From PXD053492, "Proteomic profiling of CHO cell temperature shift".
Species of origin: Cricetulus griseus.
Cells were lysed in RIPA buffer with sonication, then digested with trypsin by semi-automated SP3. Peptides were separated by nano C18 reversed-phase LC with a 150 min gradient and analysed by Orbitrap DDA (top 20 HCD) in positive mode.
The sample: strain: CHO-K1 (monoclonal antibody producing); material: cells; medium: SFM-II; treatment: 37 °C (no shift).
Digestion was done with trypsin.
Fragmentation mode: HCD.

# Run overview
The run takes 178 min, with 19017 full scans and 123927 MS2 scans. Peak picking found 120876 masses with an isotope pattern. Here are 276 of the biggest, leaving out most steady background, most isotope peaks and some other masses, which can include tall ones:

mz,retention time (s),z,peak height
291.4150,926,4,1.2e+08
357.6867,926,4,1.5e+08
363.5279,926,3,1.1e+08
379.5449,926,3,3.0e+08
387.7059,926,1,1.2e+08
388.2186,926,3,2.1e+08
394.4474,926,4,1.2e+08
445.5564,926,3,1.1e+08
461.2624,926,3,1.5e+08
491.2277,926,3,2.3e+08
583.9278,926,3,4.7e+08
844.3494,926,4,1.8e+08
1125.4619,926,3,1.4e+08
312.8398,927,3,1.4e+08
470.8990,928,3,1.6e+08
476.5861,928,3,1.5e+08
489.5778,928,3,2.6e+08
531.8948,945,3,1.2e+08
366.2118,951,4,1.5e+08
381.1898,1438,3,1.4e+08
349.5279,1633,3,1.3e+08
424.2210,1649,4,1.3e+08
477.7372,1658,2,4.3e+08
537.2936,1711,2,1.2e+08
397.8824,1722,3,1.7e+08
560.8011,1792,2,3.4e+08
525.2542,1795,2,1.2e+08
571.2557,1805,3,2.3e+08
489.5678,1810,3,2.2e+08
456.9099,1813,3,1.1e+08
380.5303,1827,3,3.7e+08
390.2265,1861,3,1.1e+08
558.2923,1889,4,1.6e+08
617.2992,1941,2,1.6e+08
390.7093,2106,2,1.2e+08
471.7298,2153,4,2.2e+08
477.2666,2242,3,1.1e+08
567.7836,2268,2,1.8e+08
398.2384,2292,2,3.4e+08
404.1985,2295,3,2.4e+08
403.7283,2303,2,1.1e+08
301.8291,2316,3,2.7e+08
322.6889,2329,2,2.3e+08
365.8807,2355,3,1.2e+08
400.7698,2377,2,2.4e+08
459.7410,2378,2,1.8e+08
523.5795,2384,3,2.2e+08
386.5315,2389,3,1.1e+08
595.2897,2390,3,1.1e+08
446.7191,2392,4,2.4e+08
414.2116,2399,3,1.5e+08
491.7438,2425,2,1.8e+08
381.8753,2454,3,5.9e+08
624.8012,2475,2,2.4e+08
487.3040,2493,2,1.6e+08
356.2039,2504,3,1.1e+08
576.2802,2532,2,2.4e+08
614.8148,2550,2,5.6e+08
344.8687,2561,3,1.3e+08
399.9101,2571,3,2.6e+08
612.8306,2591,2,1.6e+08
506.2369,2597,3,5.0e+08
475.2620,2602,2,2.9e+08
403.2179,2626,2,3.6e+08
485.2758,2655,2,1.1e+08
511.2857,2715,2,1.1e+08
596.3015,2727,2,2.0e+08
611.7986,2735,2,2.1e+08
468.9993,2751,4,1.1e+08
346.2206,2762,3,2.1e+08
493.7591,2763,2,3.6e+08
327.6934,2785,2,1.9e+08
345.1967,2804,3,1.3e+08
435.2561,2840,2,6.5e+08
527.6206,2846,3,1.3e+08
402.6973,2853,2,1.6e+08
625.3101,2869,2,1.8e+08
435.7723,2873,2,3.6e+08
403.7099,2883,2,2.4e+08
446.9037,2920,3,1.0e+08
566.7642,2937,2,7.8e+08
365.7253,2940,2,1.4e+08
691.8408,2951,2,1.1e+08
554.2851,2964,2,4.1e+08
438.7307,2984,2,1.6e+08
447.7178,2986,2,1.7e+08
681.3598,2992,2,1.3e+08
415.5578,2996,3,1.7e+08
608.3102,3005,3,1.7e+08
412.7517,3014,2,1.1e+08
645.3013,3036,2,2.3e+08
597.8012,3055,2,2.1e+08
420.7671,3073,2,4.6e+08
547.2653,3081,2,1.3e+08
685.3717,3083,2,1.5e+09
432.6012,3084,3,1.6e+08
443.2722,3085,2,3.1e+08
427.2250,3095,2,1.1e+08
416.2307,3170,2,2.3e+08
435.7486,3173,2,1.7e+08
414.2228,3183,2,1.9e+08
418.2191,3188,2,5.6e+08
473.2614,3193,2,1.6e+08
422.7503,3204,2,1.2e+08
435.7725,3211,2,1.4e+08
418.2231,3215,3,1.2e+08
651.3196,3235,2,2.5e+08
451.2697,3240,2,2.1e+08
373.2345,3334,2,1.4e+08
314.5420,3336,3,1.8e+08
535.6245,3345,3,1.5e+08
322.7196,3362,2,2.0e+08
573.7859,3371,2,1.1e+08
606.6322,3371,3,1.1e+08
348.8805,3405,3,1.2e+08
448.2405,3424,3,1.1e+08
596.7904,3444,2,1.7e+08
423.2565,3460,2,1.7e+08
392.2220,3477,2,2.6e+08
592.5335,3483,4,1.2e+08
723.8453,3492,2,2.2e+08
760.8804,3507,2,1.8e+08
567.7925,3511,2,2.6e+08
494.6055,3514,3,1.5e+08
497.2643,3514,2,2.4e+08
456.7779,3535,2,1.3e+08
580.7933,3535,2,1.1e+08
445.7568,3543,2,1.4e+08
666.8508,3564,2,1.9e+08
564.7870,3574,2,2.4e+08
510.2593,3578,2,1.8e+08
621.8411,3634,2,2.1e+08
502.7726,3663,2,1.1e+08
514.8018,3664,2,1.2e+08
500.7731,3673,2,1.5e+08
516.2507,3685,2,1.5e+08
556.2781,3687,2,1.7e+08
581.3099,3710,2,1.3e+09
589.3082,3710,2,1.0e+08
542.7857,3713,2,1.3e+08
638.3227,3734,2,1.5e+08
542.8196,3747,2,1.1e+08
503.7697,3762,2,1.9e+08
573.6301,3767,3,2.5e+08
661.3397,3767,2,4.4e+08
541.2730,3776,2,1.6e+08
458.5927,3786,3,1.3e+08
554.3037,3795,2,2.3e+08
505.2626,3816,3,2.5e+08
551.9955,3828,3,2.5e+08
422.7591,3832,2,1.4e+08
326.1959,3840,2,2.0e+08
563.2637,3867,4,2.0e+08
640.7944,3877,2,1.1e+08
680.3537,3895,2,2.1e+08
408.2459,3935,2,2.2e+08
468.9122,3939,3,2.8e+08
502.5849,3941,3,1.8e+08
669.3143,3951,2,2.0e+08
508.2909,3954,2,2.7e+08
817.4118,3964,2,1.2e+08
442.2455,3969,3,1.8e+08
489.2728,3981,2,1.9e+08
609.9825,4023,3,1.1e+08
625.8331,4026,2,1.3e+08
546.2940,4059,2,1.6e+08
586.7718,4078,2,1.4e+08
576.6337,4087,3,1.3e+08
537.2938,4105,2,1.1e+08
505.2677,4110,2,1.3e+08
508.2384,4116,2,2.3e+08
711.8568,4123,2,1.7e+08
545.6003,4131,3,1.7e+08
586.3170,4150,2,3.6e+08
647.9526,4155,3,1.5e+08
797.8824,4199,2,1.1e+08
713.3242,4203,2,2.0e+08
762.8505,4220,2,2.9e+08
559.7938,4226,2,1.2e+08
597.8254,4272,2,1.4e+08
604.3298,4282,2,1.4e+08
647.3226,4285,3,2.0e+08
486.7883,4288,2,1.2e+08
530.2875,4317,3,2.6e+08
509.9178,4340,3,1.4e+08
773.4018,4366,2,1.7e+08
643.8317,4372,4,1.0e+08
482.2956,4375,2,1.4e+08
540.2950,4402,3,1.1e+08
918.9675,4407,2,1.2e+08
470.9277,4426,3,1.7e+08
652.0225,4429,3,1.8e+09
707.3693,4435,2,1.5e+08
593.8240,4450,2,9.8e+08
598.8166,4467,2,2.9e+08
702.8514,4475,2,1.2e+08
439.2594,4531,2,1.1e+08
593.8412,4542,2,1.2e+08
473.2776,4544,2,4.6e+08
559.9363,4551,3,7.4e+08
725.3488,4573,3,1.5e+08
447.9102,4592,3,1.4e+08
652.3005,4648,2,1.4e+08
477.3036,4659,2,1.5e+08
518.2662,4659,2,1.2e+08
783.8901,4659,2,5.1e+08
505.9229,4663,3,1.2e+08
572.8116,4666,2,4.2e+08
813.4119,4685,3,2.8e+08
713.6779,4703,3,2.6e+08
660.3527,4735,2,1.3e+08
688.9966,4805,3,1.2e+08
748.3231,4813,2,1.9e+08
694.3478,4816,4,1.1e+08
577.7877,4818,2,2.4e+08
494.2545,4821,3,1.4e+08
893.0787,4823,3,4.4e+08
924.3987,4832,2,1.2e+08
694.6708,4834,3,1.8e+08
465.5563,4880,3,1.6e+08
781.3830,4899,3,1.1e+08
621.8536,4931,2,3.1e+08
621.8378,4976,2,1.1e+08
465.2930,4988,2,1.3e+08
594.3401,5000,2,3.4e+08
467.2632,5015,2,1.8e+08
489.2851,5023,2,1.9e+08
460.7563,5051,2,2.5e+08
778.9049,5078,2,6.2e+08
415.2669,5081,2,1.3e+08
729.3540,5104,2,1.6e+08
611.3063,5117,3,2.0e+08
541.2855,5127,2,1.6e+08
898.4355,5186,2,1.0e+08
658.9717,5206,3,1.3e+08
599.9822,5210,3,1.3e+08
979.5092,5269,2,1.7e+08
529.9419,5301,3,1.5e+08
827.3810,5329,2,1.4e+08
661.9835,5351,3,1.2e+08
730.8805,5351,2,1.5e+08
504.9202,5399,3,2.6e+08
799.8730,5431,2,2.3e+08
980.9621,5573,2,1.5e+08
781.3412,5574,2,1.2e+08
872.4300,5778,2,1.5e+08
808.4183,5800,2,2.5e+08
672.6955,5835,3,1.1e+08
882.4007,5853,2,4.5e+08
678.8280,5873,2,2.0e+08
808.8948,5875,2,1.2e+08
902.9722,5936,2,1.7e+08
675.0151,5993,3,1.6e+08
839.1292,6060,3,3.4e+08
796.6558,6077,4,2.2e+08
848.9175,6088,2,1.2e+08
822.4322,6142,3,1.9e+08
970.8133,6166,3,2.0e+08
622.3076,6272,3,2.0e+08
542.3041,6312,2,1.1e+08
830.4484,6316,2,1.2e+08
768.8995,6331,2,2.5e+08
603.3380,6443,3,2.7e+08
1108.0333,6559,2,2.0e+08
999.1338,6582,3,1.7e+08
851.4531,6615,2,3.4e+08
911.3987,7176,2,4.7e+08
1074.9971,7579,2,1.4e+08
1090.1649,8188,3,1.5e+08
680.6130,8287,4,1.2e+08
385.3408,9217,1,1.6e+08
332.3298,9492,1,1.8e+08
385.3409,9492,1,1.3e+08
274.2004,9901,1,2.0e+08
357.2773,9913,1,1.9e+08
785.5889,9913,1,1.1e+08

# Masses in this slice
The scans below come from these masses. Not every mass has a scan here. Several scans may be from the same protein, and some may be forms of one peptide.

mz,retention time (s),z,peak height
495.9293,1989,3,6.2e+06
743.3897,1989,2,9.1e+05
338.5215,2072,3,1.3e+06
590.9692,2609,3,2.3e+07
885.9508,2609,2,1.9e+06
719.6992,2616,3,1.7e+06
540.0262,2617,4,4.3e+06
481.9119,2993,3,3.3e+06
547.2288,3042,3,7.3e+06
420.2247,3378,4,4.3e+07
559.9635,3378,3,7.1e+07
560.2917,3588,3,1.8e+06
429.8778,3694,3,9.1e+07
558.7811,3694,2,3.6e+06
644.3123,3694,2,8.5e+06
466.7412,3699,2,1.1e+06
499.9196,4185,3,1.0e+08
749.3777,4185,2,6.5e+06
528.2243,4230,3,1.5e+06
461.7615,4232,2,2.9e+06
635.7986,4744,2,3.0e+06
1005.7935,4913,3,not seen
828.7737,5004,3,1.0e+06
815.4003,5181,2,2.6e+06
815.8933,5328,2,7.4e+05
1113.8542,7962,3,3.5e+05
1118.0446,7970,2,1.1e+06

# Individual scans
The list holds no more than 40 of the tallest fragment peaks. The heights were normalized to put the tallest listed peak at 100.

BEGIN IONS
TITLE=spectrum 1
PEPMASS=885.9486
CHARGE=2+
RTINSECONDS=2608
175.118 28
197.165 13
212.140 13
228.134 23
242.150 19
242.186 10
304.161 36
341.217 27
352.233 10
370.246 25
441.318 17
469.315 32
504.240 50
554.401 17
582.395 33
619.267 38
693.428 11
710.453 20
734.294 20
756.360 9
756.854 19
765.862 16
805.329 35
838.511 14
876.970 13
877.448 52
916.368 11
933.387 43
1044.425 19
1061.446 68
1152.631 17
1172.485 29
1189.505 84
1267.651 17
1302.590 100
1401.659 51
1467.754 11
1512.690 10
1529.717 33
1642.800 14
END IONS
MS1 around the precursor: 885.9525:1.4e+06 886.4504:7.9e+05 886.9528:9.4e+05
Sequences that fit: {"KIQVLQQQADDAEER": "99%"}
Source protein: Tropomyosin alpha-3 chain (I79_008041, G3HC01)
Fragment annotation:
ion	m/z
y1	175.118
int. QV	228.134
int. IQ	242.150
b2	242.186
y2	304.161
int. IQV	341.217
b3-H2O	352.233
b3	370.246
a4	441.318
b4	469.315
y4	504.240
a5	554.401
b5	582.395
y5	619.267
b6-NH3	693.428
b6	710.453
y6	734.294
y13-H2O++	756.360
y13-NH3++	756.854
y7	805.329
b7	838.511
y8-NH3	916.368
y8	933.387
y9-NH3	1044.425
y9	1061.446
b10	1152.631
y10-NH3	1172.485
y10	1189.505
b11	1267.651
y11	1302.590
y12	1401.659
b13	1467.754
y13-NH3	1512.690
y13	1529.717
y14	1642.800

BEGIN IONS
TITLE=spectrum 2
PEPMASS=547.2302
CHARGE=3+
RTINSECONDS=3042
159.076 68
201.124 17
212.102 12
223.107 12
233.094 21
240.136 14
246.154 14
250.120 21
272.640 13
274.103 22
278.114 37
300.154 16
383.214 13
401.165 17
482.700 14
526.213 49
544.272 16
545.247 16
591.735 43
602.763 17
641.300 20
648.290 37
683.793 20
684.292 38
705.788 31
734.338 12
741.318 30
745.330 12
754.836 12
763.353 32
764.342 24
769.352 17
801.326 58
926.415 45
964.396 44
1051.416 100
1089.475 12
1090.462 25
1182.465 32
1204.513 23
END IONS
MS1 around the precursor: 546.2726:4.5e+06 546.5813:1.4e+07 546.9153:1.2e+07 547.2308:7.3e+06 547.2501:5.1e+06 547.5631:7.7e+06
Sequences that fit: {"ASADLMSYC[+57.0215]EEHAR": "99%"}
Source protein: Guanine nucleotide-binding protein subunit gamma (Gng12, G3I7T9)
Fragment annotation:
ion	m/z
b2	159.076
b3-H2O	212.102
y2	246.154
int. SAD	274.103
int. ADL	300.154
y3	383.214
y6++	401.165
y7++	482.700
y8++	526.213
y9++	591.735
y5	641.300
y10++	648.290
y11++	705.788
y12++	741.318
y6	801.326
y7	964.396
y8	1051.416
y9	1182.465

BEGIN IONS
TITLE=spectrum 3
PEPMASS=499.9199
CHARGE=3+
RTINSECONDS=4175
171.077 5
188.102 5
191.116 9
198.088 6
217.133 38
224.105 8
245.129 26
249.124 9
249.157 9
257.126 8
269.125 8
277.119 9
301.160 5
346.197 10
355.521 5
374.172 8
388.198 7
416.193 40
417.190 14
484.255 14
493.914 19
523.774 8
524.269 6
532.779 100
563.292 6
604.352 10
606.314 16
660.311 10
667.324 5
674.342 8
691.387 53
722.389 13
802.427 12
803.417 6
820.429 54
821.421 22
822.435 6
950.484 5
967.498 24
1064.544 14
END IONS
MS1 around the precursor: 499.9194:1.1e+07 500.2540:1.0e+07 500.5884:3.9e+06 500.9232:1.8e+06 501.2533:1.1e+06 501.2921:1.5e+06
Sequences that fit: {"QSAFPFESGRPFK": "99%"}
Source protein: Galectin (Lgals3, A0A8C2MX39)
Fragment annotation:
ion	m/z
a2	188.102
b2-H2O	198.088
int. FP-CO	217.133
int. FP	245.129
int. FE-CO	249.124
b3-H2O	269.125
int. FE	277.119
int. SGR	301.160
y6++	346.197
int. PFE	374.172
b4-H2O	416.193
y8++	484.255
precursor-H2O+++	493.914
y9-H2O++	523.774
y9-NH3++	524.269
y9++	532.779
y5	604.352
y10++	606.314
b6-H2O	660.311
b12-H2O++	667.324
y6	691.387
y7	820.429
y8	967.498
y9	1064.544

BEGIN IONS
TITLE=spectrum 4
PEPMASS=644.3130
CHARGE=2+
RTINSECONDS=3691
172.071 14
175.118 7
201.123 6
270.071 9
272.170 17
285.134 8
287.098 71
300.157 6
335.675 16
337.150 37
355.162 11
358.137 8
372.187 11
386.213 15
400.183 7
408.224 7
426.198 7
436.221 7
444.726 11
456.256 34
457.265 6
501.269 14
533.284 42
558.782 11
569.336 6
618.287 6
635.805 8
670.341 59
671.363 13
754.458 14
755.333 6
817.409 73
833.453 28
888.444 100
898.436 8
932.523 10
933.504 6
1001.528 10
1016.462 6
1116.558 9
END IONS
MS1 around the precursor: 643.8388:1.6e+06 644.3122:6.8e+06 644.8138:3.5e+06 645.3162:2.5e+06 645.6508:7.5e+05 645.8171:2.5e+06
Sequences that fit: {"GNDIAFHFNPR": "99%"}
Source protein: Galectin (Lgals3, A0A8C2MX39)
Fragment annotation:
ion	m/z
b2	172.071
y1	175.118
b3-NH3	270.071
y2	272.170
int. FH	285.134
b3	287.098
int. DIA	300.157
y5++	335.675
a4	372.187
y3	386.213
b4	400.183
y7++	444.726
y8++	501.269
y4	533.284
y9++	558.782
b6	618.287
precursor-NH3++	635.805
y5	670.341
y6	817.409
y7	888.444
y8	1001.528
b9	1016.462
y9	1116.558

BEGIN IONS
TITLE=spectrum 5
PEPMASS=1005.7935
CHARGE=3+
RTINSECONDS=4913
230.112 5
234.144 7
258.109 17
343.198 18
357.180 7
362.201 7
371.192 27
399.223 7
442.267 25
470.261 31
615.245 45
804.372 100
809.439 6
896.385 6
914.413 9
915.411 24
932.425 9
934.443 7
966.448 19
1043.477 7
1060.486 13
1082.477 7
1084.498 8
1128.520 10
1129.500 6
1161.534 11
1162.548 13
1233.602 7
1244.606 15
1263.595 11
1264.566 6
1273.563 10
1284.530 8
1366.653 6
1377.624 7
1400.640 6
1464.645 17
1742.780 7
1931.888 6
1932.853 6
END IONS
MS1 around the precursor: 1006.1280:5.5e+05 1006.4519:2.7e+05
Sequences that fit: {"AEGLVPLEC[+57.0215]DPPSSVSDTTQQPSEEQSK": "90%"}
Source protein: AN1-type zinc finger protein 6 (Zfand6, G3IHH7)
Fragment annotation:
ion	m/z
a3	230.112
y2	234.144
b3	258.109
a4	343.198
y3	362.201
b4	371.192
int. EGLV	399.223
a5	442.267
b5	470.261
int. PLEC[+57.0215]D	615.245
y7	804.372
b8	809.439
y8-H2O	914.413
y8-NH3	915.411
y8	932.425
y18++	966.448
y9-NH3	1043.477
y9	1060.486
b10	1084.498
y10	1161.534
y23-H2O++	1264.566
y23++	1273.563
y12	1377.624
y13	1464.645
y18	1931.888

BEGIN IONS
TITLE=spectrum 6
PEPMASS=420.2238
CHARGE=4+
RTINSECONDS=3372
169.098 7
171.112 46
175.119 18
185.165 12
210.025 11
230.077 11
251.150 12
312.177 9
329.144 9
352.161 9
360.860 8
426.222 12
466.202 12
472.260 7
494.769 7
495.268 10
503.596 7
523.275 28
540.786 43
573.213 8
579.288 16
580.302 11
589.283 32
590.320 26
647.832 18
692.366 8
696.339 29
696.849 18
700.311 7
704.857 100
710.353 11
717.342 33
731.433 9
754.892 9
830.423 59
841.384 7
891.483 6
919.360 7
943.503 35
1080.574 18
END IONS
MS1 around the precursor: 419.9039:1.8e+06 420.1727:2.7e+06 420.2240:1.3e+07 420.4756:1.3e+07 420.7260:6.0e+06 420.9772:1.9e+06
Sequences that fit: {"VAVNDVHLLQYNHR": "99%"}
Source protein: Galectin (Lgals3, A0A8C2MX39)
Fragment annotation:
ion	m/z
b2	171.112
y1	175.119
int. ND	230.077
int. HL	251.150
y2	312.177
int. VND	329.144
int. DVH	352.161
y8+++	360.860
y3	426.222
int. NDVH	466.202
y7++	472.260
y8++	540.786
b6-H2O	580.302
y4	589.283
y9++	590.320
y10++	647.832
y11-NH3++	696.339
y5-NH3	700.311
y11++	704.857
y5	717.342
y6	830.423
y7	943.503
y8	1080.574

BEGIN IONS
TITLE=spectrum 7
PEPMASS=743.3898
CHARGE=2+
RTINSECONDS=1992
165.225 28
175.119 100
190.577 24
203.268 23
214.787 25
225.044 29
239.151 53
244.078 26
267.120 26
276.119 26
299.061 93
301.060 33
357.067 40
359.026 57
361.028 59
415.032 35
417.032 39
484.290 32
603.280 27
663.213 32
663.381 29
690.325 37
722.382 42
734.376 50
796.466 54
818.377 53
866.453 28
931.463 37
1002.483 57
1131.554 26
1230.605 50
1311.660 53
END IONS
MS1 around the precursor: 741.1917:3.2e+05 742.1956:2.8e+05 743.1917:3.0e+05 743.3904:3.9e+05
Sequences that fit: {"VRVEALQSGGGQER": "99%"}
Source protein: Cysteine desulfurase (Nfs1, A0A8C2LAY9)
Fragment annotation:
ion	m/z
y1	175.119
b2-NH3	239.151
b4	484.290
y6	603.280
y7	690.325
precursor-H2O++	734.376
b7	796.466
y8	818.377
y9	931.463
y10	1002.483
y11	1131.554
y12	1230.605
b13	1311.660

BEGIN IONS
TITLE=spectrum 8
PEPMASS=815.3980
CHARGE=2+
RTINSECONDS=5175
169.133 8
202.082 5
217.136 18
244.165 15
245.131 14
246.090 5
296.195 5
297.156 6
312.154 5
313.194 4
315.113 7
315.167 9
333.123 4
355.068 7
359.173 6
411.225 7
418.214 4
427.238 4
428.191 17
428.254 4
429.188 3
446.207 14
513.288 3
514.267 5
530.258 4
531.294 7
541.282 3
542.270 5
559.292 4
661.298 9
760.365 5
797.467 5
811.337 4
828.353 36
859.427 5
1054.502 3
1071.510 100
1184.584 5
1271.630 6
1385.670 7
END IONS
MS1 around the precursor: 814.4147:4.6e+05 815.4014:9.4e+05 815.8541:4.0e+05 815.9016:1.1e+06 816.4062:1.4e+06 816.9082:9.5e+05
Sequences that fit: {"IMNSLPDVVMNGDPK": "99%"}
Source protein: Cysteine desulfurase (Nfs1, A0A8C2LAY9)
Fragment annotation:
ion	m/z
int. NS	202.082
a2	217.136
y2	244.165
b2	245.131
int. MN	246.090
int. NSL-H2O	297.156
int. PDV	312.154
int. MNS-H2O	315.113
int. NSL	315.167
int. MNS	333.123
b3	359.173
int. PDVV	411.225
a4	418.214
b4-H2O	428.191
b4	446.207
y5	530.258
a5	531.294
b5-H2O	541.282
b5-NH3	542.270
b5	559.292
y6	661.298
y7	760.365
y8	859.427
y10-NH3	1054.502
y10	1071.510
y11	1184.584
y13	1385.670

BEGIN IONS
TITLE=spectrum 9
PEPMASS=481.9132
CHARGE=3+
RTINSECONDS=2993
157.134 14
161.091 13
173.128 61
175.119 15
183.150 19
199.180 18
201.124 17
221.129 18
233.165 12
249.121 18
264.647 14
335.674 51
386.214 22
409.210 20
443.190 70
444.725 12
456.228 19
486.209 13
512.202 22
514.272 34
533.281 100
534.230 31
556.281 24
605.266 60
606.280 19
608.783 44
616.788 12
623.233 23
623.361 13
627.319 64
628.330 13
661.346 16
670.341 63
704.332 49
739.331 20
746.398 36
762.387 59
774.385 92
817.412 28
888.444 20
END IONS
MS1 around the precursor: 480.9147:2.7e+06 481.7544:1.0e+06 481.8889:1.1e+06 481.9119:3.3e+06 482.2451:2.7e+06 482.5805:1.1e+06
Against scan 4, the neutral mass is about 156.11 Da heavier. The peaks in common include scan 4's y1, y3, y4, y5, y5++, y6, y7 and y7++. Shifted by that mass: scan 4's b4 to 556.281 (b5 here), b6 to 774.385 (b7 here).
Sequences that fit: {"RGNDIAFHFNPR": "99%"}
Source protein: Galectin (Lgals3, A0A8C2MX39)
Fragment annotation:
ion	m/z
y1	175.119
y5++	335.674
y3	386.214
y6++	409.210
y7++	444.725
b8++	456.228
y4	533.281
b5	556.281
b6	627.319
y5	670.341
a7	746.398
b7	774.385
y6	817.412
y7	888.444

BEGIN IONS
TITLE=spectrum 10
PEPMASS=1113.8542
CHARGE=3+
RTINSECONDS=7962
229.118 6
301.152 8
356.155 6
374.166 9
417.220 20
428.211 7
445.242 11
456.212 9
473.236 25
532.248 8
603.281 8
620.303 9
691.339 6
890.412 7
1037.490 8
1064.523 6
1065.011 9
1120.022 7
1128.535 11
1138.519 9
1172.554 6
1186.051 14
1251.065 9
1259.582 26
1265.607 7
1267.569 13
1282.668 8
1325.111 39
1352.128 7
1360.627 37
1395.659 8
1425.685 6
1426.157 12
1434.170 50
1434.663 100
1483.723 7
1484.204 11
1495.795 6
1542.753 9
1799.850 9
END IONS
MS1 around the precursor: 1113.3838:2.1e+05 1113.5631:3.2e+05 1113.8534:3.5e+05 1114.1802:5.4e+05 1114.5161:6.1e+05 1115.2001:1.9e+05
Sequences that fit: {"ATSNVFAMFDQSQIQEFKETFNMIDQNR": "99%"}
Source protein: Myosin regulatory light polypeptide 9 (LOC100773545, A0A3L7ICE3)
Fragment annotation:
ion	m/z
int. ID	229.118
int. SNV	301.152
b4-H2O	356.155
b4	374.166
y3	417.220
a5	445.242
b5-NH3	456.212
b5	473.236
y4	532.248
b6-NH3	603.281
b6	620.303
b7	691.339
y7	890.412
y8	1037.490
y17++	1064.523
y18-NH3++	1120.022
y18++	1128.535
y9	1138.519
y19++	1186.051
y20-NH3++	1251.065
y20++	1259.582
y10	1267.569
y21++	1325.111
y22-NH3++	1352.128
y22++	1360.627
y11	1395.659
y23++	1434.170
y23++ isotope	1434.663
y24++	1483.723
y12	1542.753
y14	1799.850

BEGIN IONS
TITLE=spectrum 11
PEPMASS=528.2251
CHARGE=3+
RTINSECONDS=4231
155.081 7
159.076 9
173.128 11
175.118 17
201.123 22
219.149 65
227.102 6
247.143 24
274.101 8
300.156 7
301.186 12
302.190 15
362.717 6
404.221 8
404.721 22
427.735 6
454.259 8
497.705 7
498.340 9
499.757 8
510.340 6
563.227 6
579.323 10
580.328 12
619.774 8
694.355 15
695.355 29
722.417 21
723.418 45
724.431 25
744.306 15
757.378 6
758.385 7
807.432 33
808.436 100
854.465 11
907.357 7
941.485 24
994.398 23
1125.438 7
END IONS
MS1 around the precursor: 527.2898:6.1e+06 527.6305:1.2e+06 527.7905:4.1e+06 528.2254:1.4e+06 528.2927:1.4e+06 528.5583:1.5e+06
Compared with scan 2, this peptide measures about 57.02 Da lighter. Recurring here: that scan's b2. Moved by the same mass, divided by the ion's charge: scan 2's y6 to 744.306, y8 to 994.398, y8++ to 497.705, y9 to 1125.438, y9++ to 563.227.
Sequences that fit: {"ASADLMSYCEEHAR": "90%"}
Source protein: Guanine nucleotide-binding protein subunit gamma (Gng12, G3I7T9)
Fragment annotation:
ion	m/z
b2	159.076
y1	175.118
y8++	497.705
y9++	563.227
y10++	619.774
y6	744.306
y7	907.357
y8	994.398
y9	1125.438

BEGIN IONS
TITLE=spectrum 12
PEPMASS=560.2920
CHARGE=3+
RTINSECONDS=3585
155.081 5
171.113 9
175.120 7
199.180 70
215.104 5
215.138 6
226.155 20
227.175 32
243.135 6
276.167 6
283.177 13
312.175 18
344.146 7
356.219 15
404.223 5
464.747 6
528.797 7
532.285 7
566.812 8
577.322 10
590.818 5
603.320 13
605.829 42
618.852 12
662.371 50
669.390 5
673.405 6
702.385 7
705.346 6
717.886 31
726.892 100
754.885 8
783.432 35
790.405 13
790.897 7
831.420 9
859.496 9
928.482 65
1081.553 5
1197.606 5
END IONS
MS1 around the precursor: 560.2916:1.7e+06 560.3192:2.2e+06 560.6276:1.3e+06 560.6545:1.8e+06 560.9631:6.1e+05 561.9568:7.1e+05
Relative to scan 6, this peptide measures about 0.99 Da heavier. The peaks in common include scan 6's b2, y1 and y2. Shifted by that mass, divided by the ion's charge: scan 6's y6 to 831.420, y8 to 1081.553, y9++ to 590.818, y11++ to 705.346.
Sequences that fit: {"VAVNDVHLLQYN[+0.9840]HR": "65%", "VAVNDVHLLQ[+0.9840]YNHR": "20%"}
These differ only in where the modification sits.
Source protein: Galectin (Lgals3, A0A8C2MX39)
Fragment annotation under the best match:
ion	m/z
b2	171.113
y1	175.120
y2	312.175
y9++	590.818
y11++	705.346
y12++	754.885
y13++	790.405
y6	831.420
y8	1081.553

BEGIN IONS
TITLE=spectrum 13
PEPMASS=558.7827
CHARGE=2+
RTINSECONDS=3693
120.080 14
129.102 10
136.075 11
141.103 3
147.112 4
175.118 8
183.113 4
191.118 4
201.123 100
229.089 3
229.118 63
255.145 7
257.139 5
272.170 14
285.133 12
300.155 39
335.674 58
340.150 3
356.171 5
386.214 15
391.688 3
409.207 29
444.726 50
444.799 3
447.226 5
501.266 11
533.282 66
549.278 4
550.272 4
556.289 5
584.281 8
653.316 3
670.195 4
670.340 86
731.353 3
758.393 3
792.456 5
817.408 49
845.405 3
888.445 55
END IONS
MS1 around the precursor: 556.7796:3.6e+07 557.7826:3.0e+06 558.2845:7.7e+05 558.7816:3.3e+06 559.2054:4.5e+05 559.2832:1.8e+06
Relative to scan 4, the neutral mass is about 171.06 Da lighter. The two peak together, so the shorter may have broken off the longer in the ion source. The peaks in common include that scan's y3, y4, y5, y5++, y6, y7, y7++ and y8++. Moved by the same mass: that scan's b4 to 229.118 (b2 here), b6 to 447.226 (b4 here).
Sequences that fit: {"DIAFHFNPR": "99%"}
Source protein: Galectin (Lgals3, A0A8C2MX39)
Fragment annotation:
ion	m/z
Imm-F	120.080
y1	175.118
a2	201.123
b2	229.118
y2-NH3	255.145
int. FH-CO	257.139
y2	272.170
int. FH	285.133
b3	300.155
y5++	335.674
int. AFH	356.171
y3	386.214
y6++	409.207
y7++	444.726
b4	447.226
y8++	501.266
y4	533.282
precursor-NH3++	550.272
a5	556.289
b5	584.281
y5-NH3	653.316
y5	670.340
b6	731.353
y6	817.408
y7	888.445

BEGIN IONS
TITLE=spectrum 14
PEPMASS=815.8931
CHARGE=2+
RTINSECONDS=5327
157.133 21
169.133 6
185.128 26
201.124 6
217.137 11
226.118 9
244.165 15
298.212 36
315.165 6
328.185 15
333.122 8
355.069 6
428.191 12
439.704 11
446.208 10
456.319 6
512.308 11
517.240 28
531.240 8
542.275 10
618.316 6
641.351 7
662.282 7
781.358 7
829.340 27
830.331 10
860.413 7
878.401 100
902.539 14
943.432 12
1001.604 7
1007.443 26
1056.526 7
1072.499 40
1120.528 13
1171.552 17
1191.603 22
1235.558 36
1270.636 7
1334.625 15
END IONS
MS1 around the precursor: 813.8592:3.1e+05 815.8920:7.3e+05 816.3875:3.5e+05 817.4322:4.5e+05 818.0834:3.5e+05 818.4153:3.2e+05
Against scan 8, the neutral mass is about 0.99 Da heavier. Recurring here: scan 8's b4 and y2. Shifted by that mass: scan 8's y5 to 531.240, y6 to 662.282, y8 to 860.413, y10 to 1072.499.
Sequences that fit: {"IMNSLPDVVMN[+0.9840]GDPK": "85%", "something else": "15%"}
Source protein: Cysteine desulfurase (Nfs1, A0A8C2LAY9)
Fragment annotation:
ion	m/z
a2	217.137
y2	244.165
b4-H2O	428.191
b4	446.208
y5	531.240
y6	662.282
y8	860.413
y10	1072.499

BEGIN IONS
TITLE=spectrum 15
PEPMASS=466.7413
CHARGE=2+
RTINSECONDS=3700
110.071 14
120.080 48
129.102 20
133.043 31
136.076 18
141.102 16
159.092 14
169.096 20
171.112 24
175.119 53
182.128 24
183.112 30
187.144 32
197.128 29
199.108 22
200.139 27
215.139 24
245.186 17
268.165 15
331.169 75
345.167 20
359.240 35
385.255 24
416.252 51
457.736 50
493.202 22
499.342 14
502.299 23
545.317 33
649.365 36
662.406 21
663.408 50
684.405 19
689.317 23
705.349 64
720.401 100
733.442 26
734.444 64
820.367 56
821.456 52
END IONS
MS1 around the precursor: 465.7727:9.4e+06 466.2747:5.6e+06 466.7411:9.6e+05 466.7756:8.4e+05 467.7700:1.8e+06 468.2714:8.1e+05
Sequences that fit: {"QVC[+57.0215]WALR": "99%"}
Source protein: Transportin-3 (Tnpo3, G3GZ54)
Fragment annotation:
ion	m/z
Imm-C(cam)	133.043
Imm-W	159.092
y1	175.119
a2	200.139
y3	359.240
precursor-H2O++	457.736
y4	545.317
y5	705.349

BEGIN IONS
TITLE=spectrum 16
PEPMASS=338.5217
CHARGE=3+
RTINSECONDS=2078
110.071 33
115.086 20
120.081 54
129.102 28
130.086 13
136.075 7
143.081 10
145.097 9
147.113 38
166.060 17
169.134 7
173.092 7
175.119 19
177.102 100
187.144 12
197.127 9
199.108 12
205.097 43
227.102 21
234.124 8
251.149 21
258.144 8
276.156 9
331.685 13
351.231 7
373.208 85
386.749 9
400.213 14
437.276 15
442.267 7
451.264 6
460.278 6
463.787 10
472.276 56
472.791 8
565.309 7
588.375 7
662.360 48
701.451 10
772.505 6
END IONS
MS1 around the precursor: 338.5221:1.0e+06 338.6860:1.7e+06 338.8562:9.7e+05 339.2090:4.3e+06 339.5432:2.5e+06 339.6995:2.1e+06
Sequences that fit: {"TIHPNLYR": "99%"}
Source protein: Protein transport protein Sec24B isoform X2 (Sec24b, A0A9J7J6I2)
Fragment annotation:
ion	m/z
Imm-H	110.071
Imm-Y	136.075
y1	175.119
a2	187.144
b2-H2O	197.127
y5++	331.685
y6++	400.213
y3	451.264
y4	565.309
y5	662.360

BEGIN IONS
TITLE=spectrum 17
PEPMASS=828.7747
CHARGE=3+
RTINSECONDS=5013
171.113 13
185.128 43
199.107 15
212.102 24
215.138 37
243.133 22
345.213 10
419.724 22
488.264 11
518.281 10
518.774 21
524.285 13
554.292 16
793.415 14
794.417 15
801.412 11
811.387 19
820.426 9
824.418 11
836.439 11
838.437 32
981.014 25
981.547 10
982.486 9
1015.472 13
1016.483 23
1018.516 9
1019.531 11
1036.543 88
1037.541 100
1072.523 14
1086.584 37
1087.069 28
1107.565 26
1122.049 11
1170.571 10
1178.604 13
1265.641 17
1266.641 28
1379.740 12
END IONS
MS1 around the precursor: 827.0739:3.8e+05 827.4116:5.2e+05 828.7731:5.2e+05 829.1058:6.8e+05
Sequences that fit: {"ALEPNPTLAQALSAAPTPTASHPTK": "90%"}
Source protein: Protein transport protein Sec24B isoform X2 (Sec24b, A0A9J7J6I2)
Fragment annotation:
ion	m/z
int. PT-CO	171.113
b2	185.128
int. PT	199.107
int. PN	212.102
int. TL	215.138
int. LE	243.133
y3	345.213
y8++	419.724
y10++	518.774
y11++	554.292
y8-H2O	820.426
b8	836.439
y8	838.437
b10-NH3	1018.516
y10-NH3	1019.531
y10	1036.543
y21++	1037.541
y11	1107.565
y12	1178.604
y13	1265.641

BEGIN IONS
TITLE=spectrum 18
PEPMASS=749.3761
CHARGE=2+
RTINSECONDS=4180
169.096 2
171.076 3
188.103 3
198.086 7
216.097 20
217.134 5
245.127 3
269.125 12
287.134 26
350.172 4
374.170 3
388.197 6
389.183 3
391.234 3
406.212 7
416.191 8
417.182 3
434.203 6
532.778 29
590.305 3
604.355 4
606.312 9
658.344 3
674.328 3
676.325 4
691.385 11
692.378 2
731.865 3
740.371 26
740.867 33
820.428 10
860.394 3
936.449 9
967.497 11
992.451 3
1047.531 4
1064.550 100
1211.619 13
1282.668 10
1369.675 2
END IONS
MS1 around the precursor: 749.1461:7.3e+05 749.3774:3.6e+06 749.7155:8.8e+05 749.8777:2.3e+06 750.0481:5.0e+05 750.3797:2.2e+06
Same neutral mass as scan 3, at another charge and at about the same time. Recurring here: that scan's y5, y6, y7, y8, y9, y9++ and y10++.
Sequences that fit: {"QSAFPFESGRPFK": "99%"}
Source protein: Galectin (Lgals3, A0A8C2MX39)
Fragment annotation:
ion	m/z
a2	188.103
b2-H2O	198.086
b2	216.097
int. FP-CO	217.134
int. FP	245.127
b3-H2O	269.125
b3	287.134
int. PFE	374.170
y3	391.234
b4-H2O	416.191
b4	434.203
y9++	532.778
y5	604.355
y10++	606.312
int. PFESGR	674.328
b12++	676.325
y6	691.385
precursor-H2O++	740.371
precursor-NH3++	740.867
y7	820.428
y8	967.497
y9-NH3	1047.531
y9	1064.550
y10	1211.619
y12	1369.675

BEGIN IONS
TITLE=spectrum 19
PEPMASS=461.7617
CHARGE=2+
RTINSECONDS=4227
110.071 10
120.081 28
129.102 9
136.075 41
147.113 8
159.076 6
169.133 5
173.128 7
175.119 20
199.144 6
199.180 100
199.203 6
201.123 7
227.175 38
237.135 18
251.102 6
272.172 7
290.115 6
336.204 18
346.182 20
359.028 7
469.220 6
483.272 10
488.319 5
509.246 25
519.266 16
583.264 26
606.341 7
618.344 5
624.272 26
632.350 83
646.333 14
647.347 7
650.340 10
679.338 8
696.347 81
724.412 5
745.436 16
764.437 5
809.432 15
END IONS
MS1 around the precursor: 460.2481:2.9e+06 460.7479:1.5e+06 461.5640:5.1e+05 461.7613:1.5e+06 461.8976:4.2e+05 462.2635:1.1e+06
Sequences that fit: {"IILNFM[+15.9949]R": "99%"}
Source protein: Galectin (Lgals3, A0A8C2MX39)
Fragment annotation:
ion	m/z
Imm-F	120.081
y1	175.119
a2	199.180
b2	227.175
y3	469.220
y4-CH4SO	519.266
y4	583.264
y5-CH4SO	632.350
y5	696.347
y6-CH4SO	745.436
y6	809.432

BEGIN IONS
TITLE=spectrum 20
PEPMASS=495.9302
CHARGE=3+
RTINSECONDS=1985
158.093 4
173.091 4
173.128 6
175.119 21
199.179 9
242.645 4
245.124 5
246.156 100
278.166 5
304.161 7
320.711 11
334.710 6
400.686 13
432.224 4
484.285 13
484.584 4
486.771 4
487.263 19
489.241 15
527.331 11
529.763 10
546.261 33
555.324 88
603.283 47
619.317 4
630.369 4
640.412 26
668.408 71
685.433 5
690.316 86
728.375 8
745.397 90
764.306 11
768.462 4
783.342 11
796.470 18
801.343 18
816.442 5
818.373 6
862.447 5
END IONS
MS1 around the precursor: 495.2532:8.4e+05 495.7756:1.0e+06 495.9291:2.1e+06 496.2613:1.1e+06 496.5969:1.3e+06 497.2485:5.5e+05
Same neutral mass as scan 7, at another charge and at about the same time. The peaks in common include that scan's b4, b7, y1, y6, y7 and y8.
Sequences that fit: {"VRVEALQSGGGQER": "99%"}
Source protein: Cysteine desulfurase (Nfs1, A0A8C2LAY9)
Fragment annotation:
ion	m/z
y1-NH3	158.093
y1	175.119
b4++	242.645
y4++	245.124
b5++	278.166
y2	304.161
b6++	334.710
y8-H2O++	400.686
b4	484.285
y4	489.241
a5	527.331
y5	546.261
b5	555.324
y6	603.283
a6	640.412
b6	668.408
y7	690.316
b7	796.470
y8-NH3	801.343
y8	818.373

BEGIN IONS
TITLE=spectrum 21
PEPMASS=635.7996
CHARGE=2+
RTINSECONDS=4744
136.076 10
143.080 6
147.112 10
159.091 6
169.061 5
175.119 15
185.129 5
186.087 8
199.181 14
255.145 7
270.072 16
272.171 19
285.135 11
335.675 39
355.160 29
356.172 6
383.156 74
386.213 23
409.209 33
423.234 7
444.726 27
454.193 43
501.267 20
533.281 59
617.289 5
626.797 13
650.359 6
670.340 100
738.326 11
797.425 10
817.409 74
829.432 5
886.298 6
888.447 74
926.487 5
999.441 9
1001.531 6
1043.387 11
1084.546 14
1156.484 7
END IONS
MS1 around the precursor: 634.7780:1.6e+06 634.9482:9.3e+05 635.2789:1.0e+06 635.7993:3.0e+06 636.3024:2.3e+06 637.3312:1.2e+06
Compared with scan 4, this peptide measures about 17.03 Da lighter. Shared peaks include that scan's y4, y5, y5++, y6, y7, y7++, y8 and y8++. Moved by the same mass: that scan's b3 to 270.072, b4 to 383.156.
Sequences that fit: {"GN[-17.0265]DIAFHFNPR": "70%", "something else": "30%"}
Source protein: Galectin (Lgals3, A0A8C2MX39), if the peptide is right
Fragment annotation:
ion	m/z
y1	175.119
int. IA	185.129
y2-NH3	255.145
b3	270.072
y2	272.171
int. FH	285.135
y5++	335.675
a4	355.160
int. AFH	356.172
b4	383.156
y3	386.213
y6++	409.209
y7++	444.726
b5	454.193
y8++	501.267
y4	533.281
precursor-H2O++	626.797
y5	670.340
b7	738.326
y6	817.409
y7	888.447
y8	1001.531

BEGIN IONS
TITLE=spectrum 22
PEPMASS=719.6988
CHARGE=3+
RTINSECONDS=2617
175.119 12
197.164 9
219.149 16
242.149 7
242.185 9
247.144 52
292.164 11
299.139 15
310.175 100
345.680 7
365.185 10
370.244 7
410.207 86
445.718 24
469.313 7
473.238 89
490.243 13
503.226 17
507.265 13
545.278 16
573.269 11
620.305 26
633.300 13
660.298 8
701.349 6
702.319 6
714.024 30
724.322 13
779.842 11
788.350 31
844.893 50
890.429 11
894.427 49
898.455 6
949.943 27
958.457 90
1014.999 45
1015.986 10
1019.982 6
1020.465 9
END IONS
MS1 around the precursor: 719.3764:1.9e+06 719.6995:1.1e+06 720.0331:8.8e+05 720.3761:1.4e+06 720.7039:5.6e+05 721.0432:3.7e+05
Compared with scan 1, the neutral mass is about 386.19 Da heavier. Shared peaks include that scan's b2, b3, b4 and y1. Shifted by that mass: that scan's y4 to 890.429 (y7 here).
Sequences that fit: {"KIQVLQQQADDAEERTER": "99%"}
Source protein: Tropomyosin alpha-3 chain (I79_008041, G3HC01)
Fragment annotation:
ion	m/z
y1	175.119
int. IQ	242.149
b2	242.185
y5++	345.680
b3	370.244
y7++	445.718
b4	469.313
y8++	503.226
y11++	660.298
precursor-NH3+++	714.024
y12++	724.322
y13-NH3++	779.842
y13++	788.350
y14++	844.893
y7	890.429
y15++	894.427
y16-NH3++	949.943
y16++	958.457
y17++	1014.999

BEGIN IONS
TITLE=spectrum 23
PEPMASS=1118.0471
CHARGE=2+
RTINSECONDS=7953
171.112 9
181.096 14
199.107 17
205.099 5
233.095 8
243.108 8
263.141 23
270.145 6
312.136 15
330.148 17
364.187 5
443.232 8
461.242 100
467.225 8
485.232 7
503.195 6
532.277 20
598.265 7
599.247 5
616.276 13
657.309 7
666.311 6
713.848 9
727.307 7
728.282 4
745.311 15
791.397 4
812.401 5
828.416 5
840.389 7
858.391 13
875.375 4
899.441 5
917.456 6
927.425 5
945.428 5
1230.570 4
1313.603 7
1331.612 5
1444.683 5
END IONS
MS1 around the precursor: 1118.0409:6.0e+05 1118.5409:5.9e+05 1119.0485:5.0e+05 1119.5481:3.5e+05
Sequences that fit: {"EINQMEISGDITLTSAAPTMI": "99%"}
Source protein: Galectin (Lgals3, A0A8C2MX39)
Fragment annotation:
ion	m/z
int. PT-CO	171.112
int. PT-H2O	181.096
int. PT	199.107
int. TM-CO	205.099
int. TM	233.095
int. NQ	243.108
y2	263.141
int. APT	270.145
int. PTM-H2O	312.136
int. PTM	330.148
y3	364.187
y4-H2O	443.232
y4	461.242
b4-H2O	467.225
b4	485.232
y5	532.277
b5-H2O	598.265
b5-NH3	599.247
b5	616.276
b6-H2O	727.307
b6-NH3	728.282
b6	745.311
y8	791.397
b7-H2O	840.389
b7	858.391
b8-H2O	927.425
b8	945.428
b11	1230.570
b12-H2O	1313.603
b12	1331.612
b13	1444.683

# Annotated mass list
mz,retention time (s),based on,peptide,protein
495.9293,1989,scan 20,VRVEALQSGGGQER,Nfs1
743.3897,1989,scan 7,VRVEALQSGGGQER,Nfs1
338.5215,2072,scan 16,TIHPNLYR,Sec24b
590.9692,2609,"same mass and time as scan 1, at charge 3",KIQVLQQQADDAEER,Tropomyosin alpha-3 chain (G3HC01)
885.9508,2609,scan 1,KIQVLQQQADDAEER,Tropomyosin alpha-3 chain (G3HC01)
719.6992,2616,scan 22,KIQVLQQQADDAEERTER,Tropomyosin alpha-3 chain (G3HC01)
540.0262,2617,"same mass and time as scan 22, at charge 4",KIQVLQQQADDAEERTER,Tropomyosin alpha-3 chain (G3HC01)
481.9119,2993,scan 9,RGNDIAFHFNPR,Lgals3
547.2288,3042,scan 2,ASADLMSYC[+57.0215]EEHAR,Gng12
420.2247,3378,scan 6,VAVNDVHLLQYNHR,Lgals3
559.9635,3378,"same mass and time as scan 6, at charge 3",VAVNDVHLLQYNHR,Lgals3
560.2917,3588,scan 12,VAVNDVHLLQYN[+0.9840]HR (site uncertain),Lgals3
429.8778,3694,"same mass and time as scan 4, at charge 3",GNDIAFHFNPR,Lgals3
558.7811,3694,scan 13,DIAFHFNPR,Lgals3
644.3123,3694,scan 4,GNDIAFHFNPR,Lgals3
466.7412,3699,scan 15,QVC[+57.0215]WALR,Tnpo3
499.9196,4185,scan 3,QSAFPFESGRPFK,Lgals3
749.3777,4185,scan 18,QSAFPFESGRPFK,Lgals3
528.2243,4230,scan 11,ASADLMSYCEEHAR,Gng12
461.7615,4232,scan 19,IILNFM[+15.9949]R,Lgals3
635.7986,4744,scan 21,GN[-17.0265]DIAFHFNPR (uncertain),"Lgals3, if the peptide is right"
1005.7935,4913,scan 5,AEGLVPLEC[+57.0215]DPPSSVSDTTQQPSEEQSK,Zfand6
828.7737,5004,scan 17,ALEPNPTLAQALSAAPTPTASHPTK,Sec24b
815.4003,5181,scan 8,IMNSLPDVVMNGDPK,Nfs1
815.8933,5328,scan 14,IMNSLPDVVMN[+0.9840]GDPK,Nfs1
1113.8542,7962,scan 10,ATSNVFAMFDQSQIQEFKETFNMIDQNR,Myosin regulatory light polypeptide 9 (A0A3L7ICE3)
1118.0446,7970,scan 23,EINQMEISGDITLTSAAPTMI,Lgals3

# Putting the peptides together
- Scans 1 and 22: 2 peptides of Tropomyosin alpha-3 chain (I79_008041, G3HC01). These scans cover residues 13-30 of its 305 residues.
- Scans 3, 4, 6, 9, 12, 13, 18, 19 and 23: 7 peptides of Galectin (Lgals3, A0A8C2MX39). These scans cover residues 156-173, 198-210, 222-235 and 241-261 of its 261 residues. Scan 21 may belong here too.
- Scans 7, 8, 14 and 20: 2 peptides of Cysteine desulfurase (Nfs1, A0A8C2LAY9). These scans cover residues 275-288 and 332-346 of its 456 residues.
- Scans 16 and 17: 2 peptides of Protein transport protein Sec24B isoform X2 (Sec24b, A0A9J7J6I2). These scans cover residues 446-470 and 1129-1136 of its 1281 residues.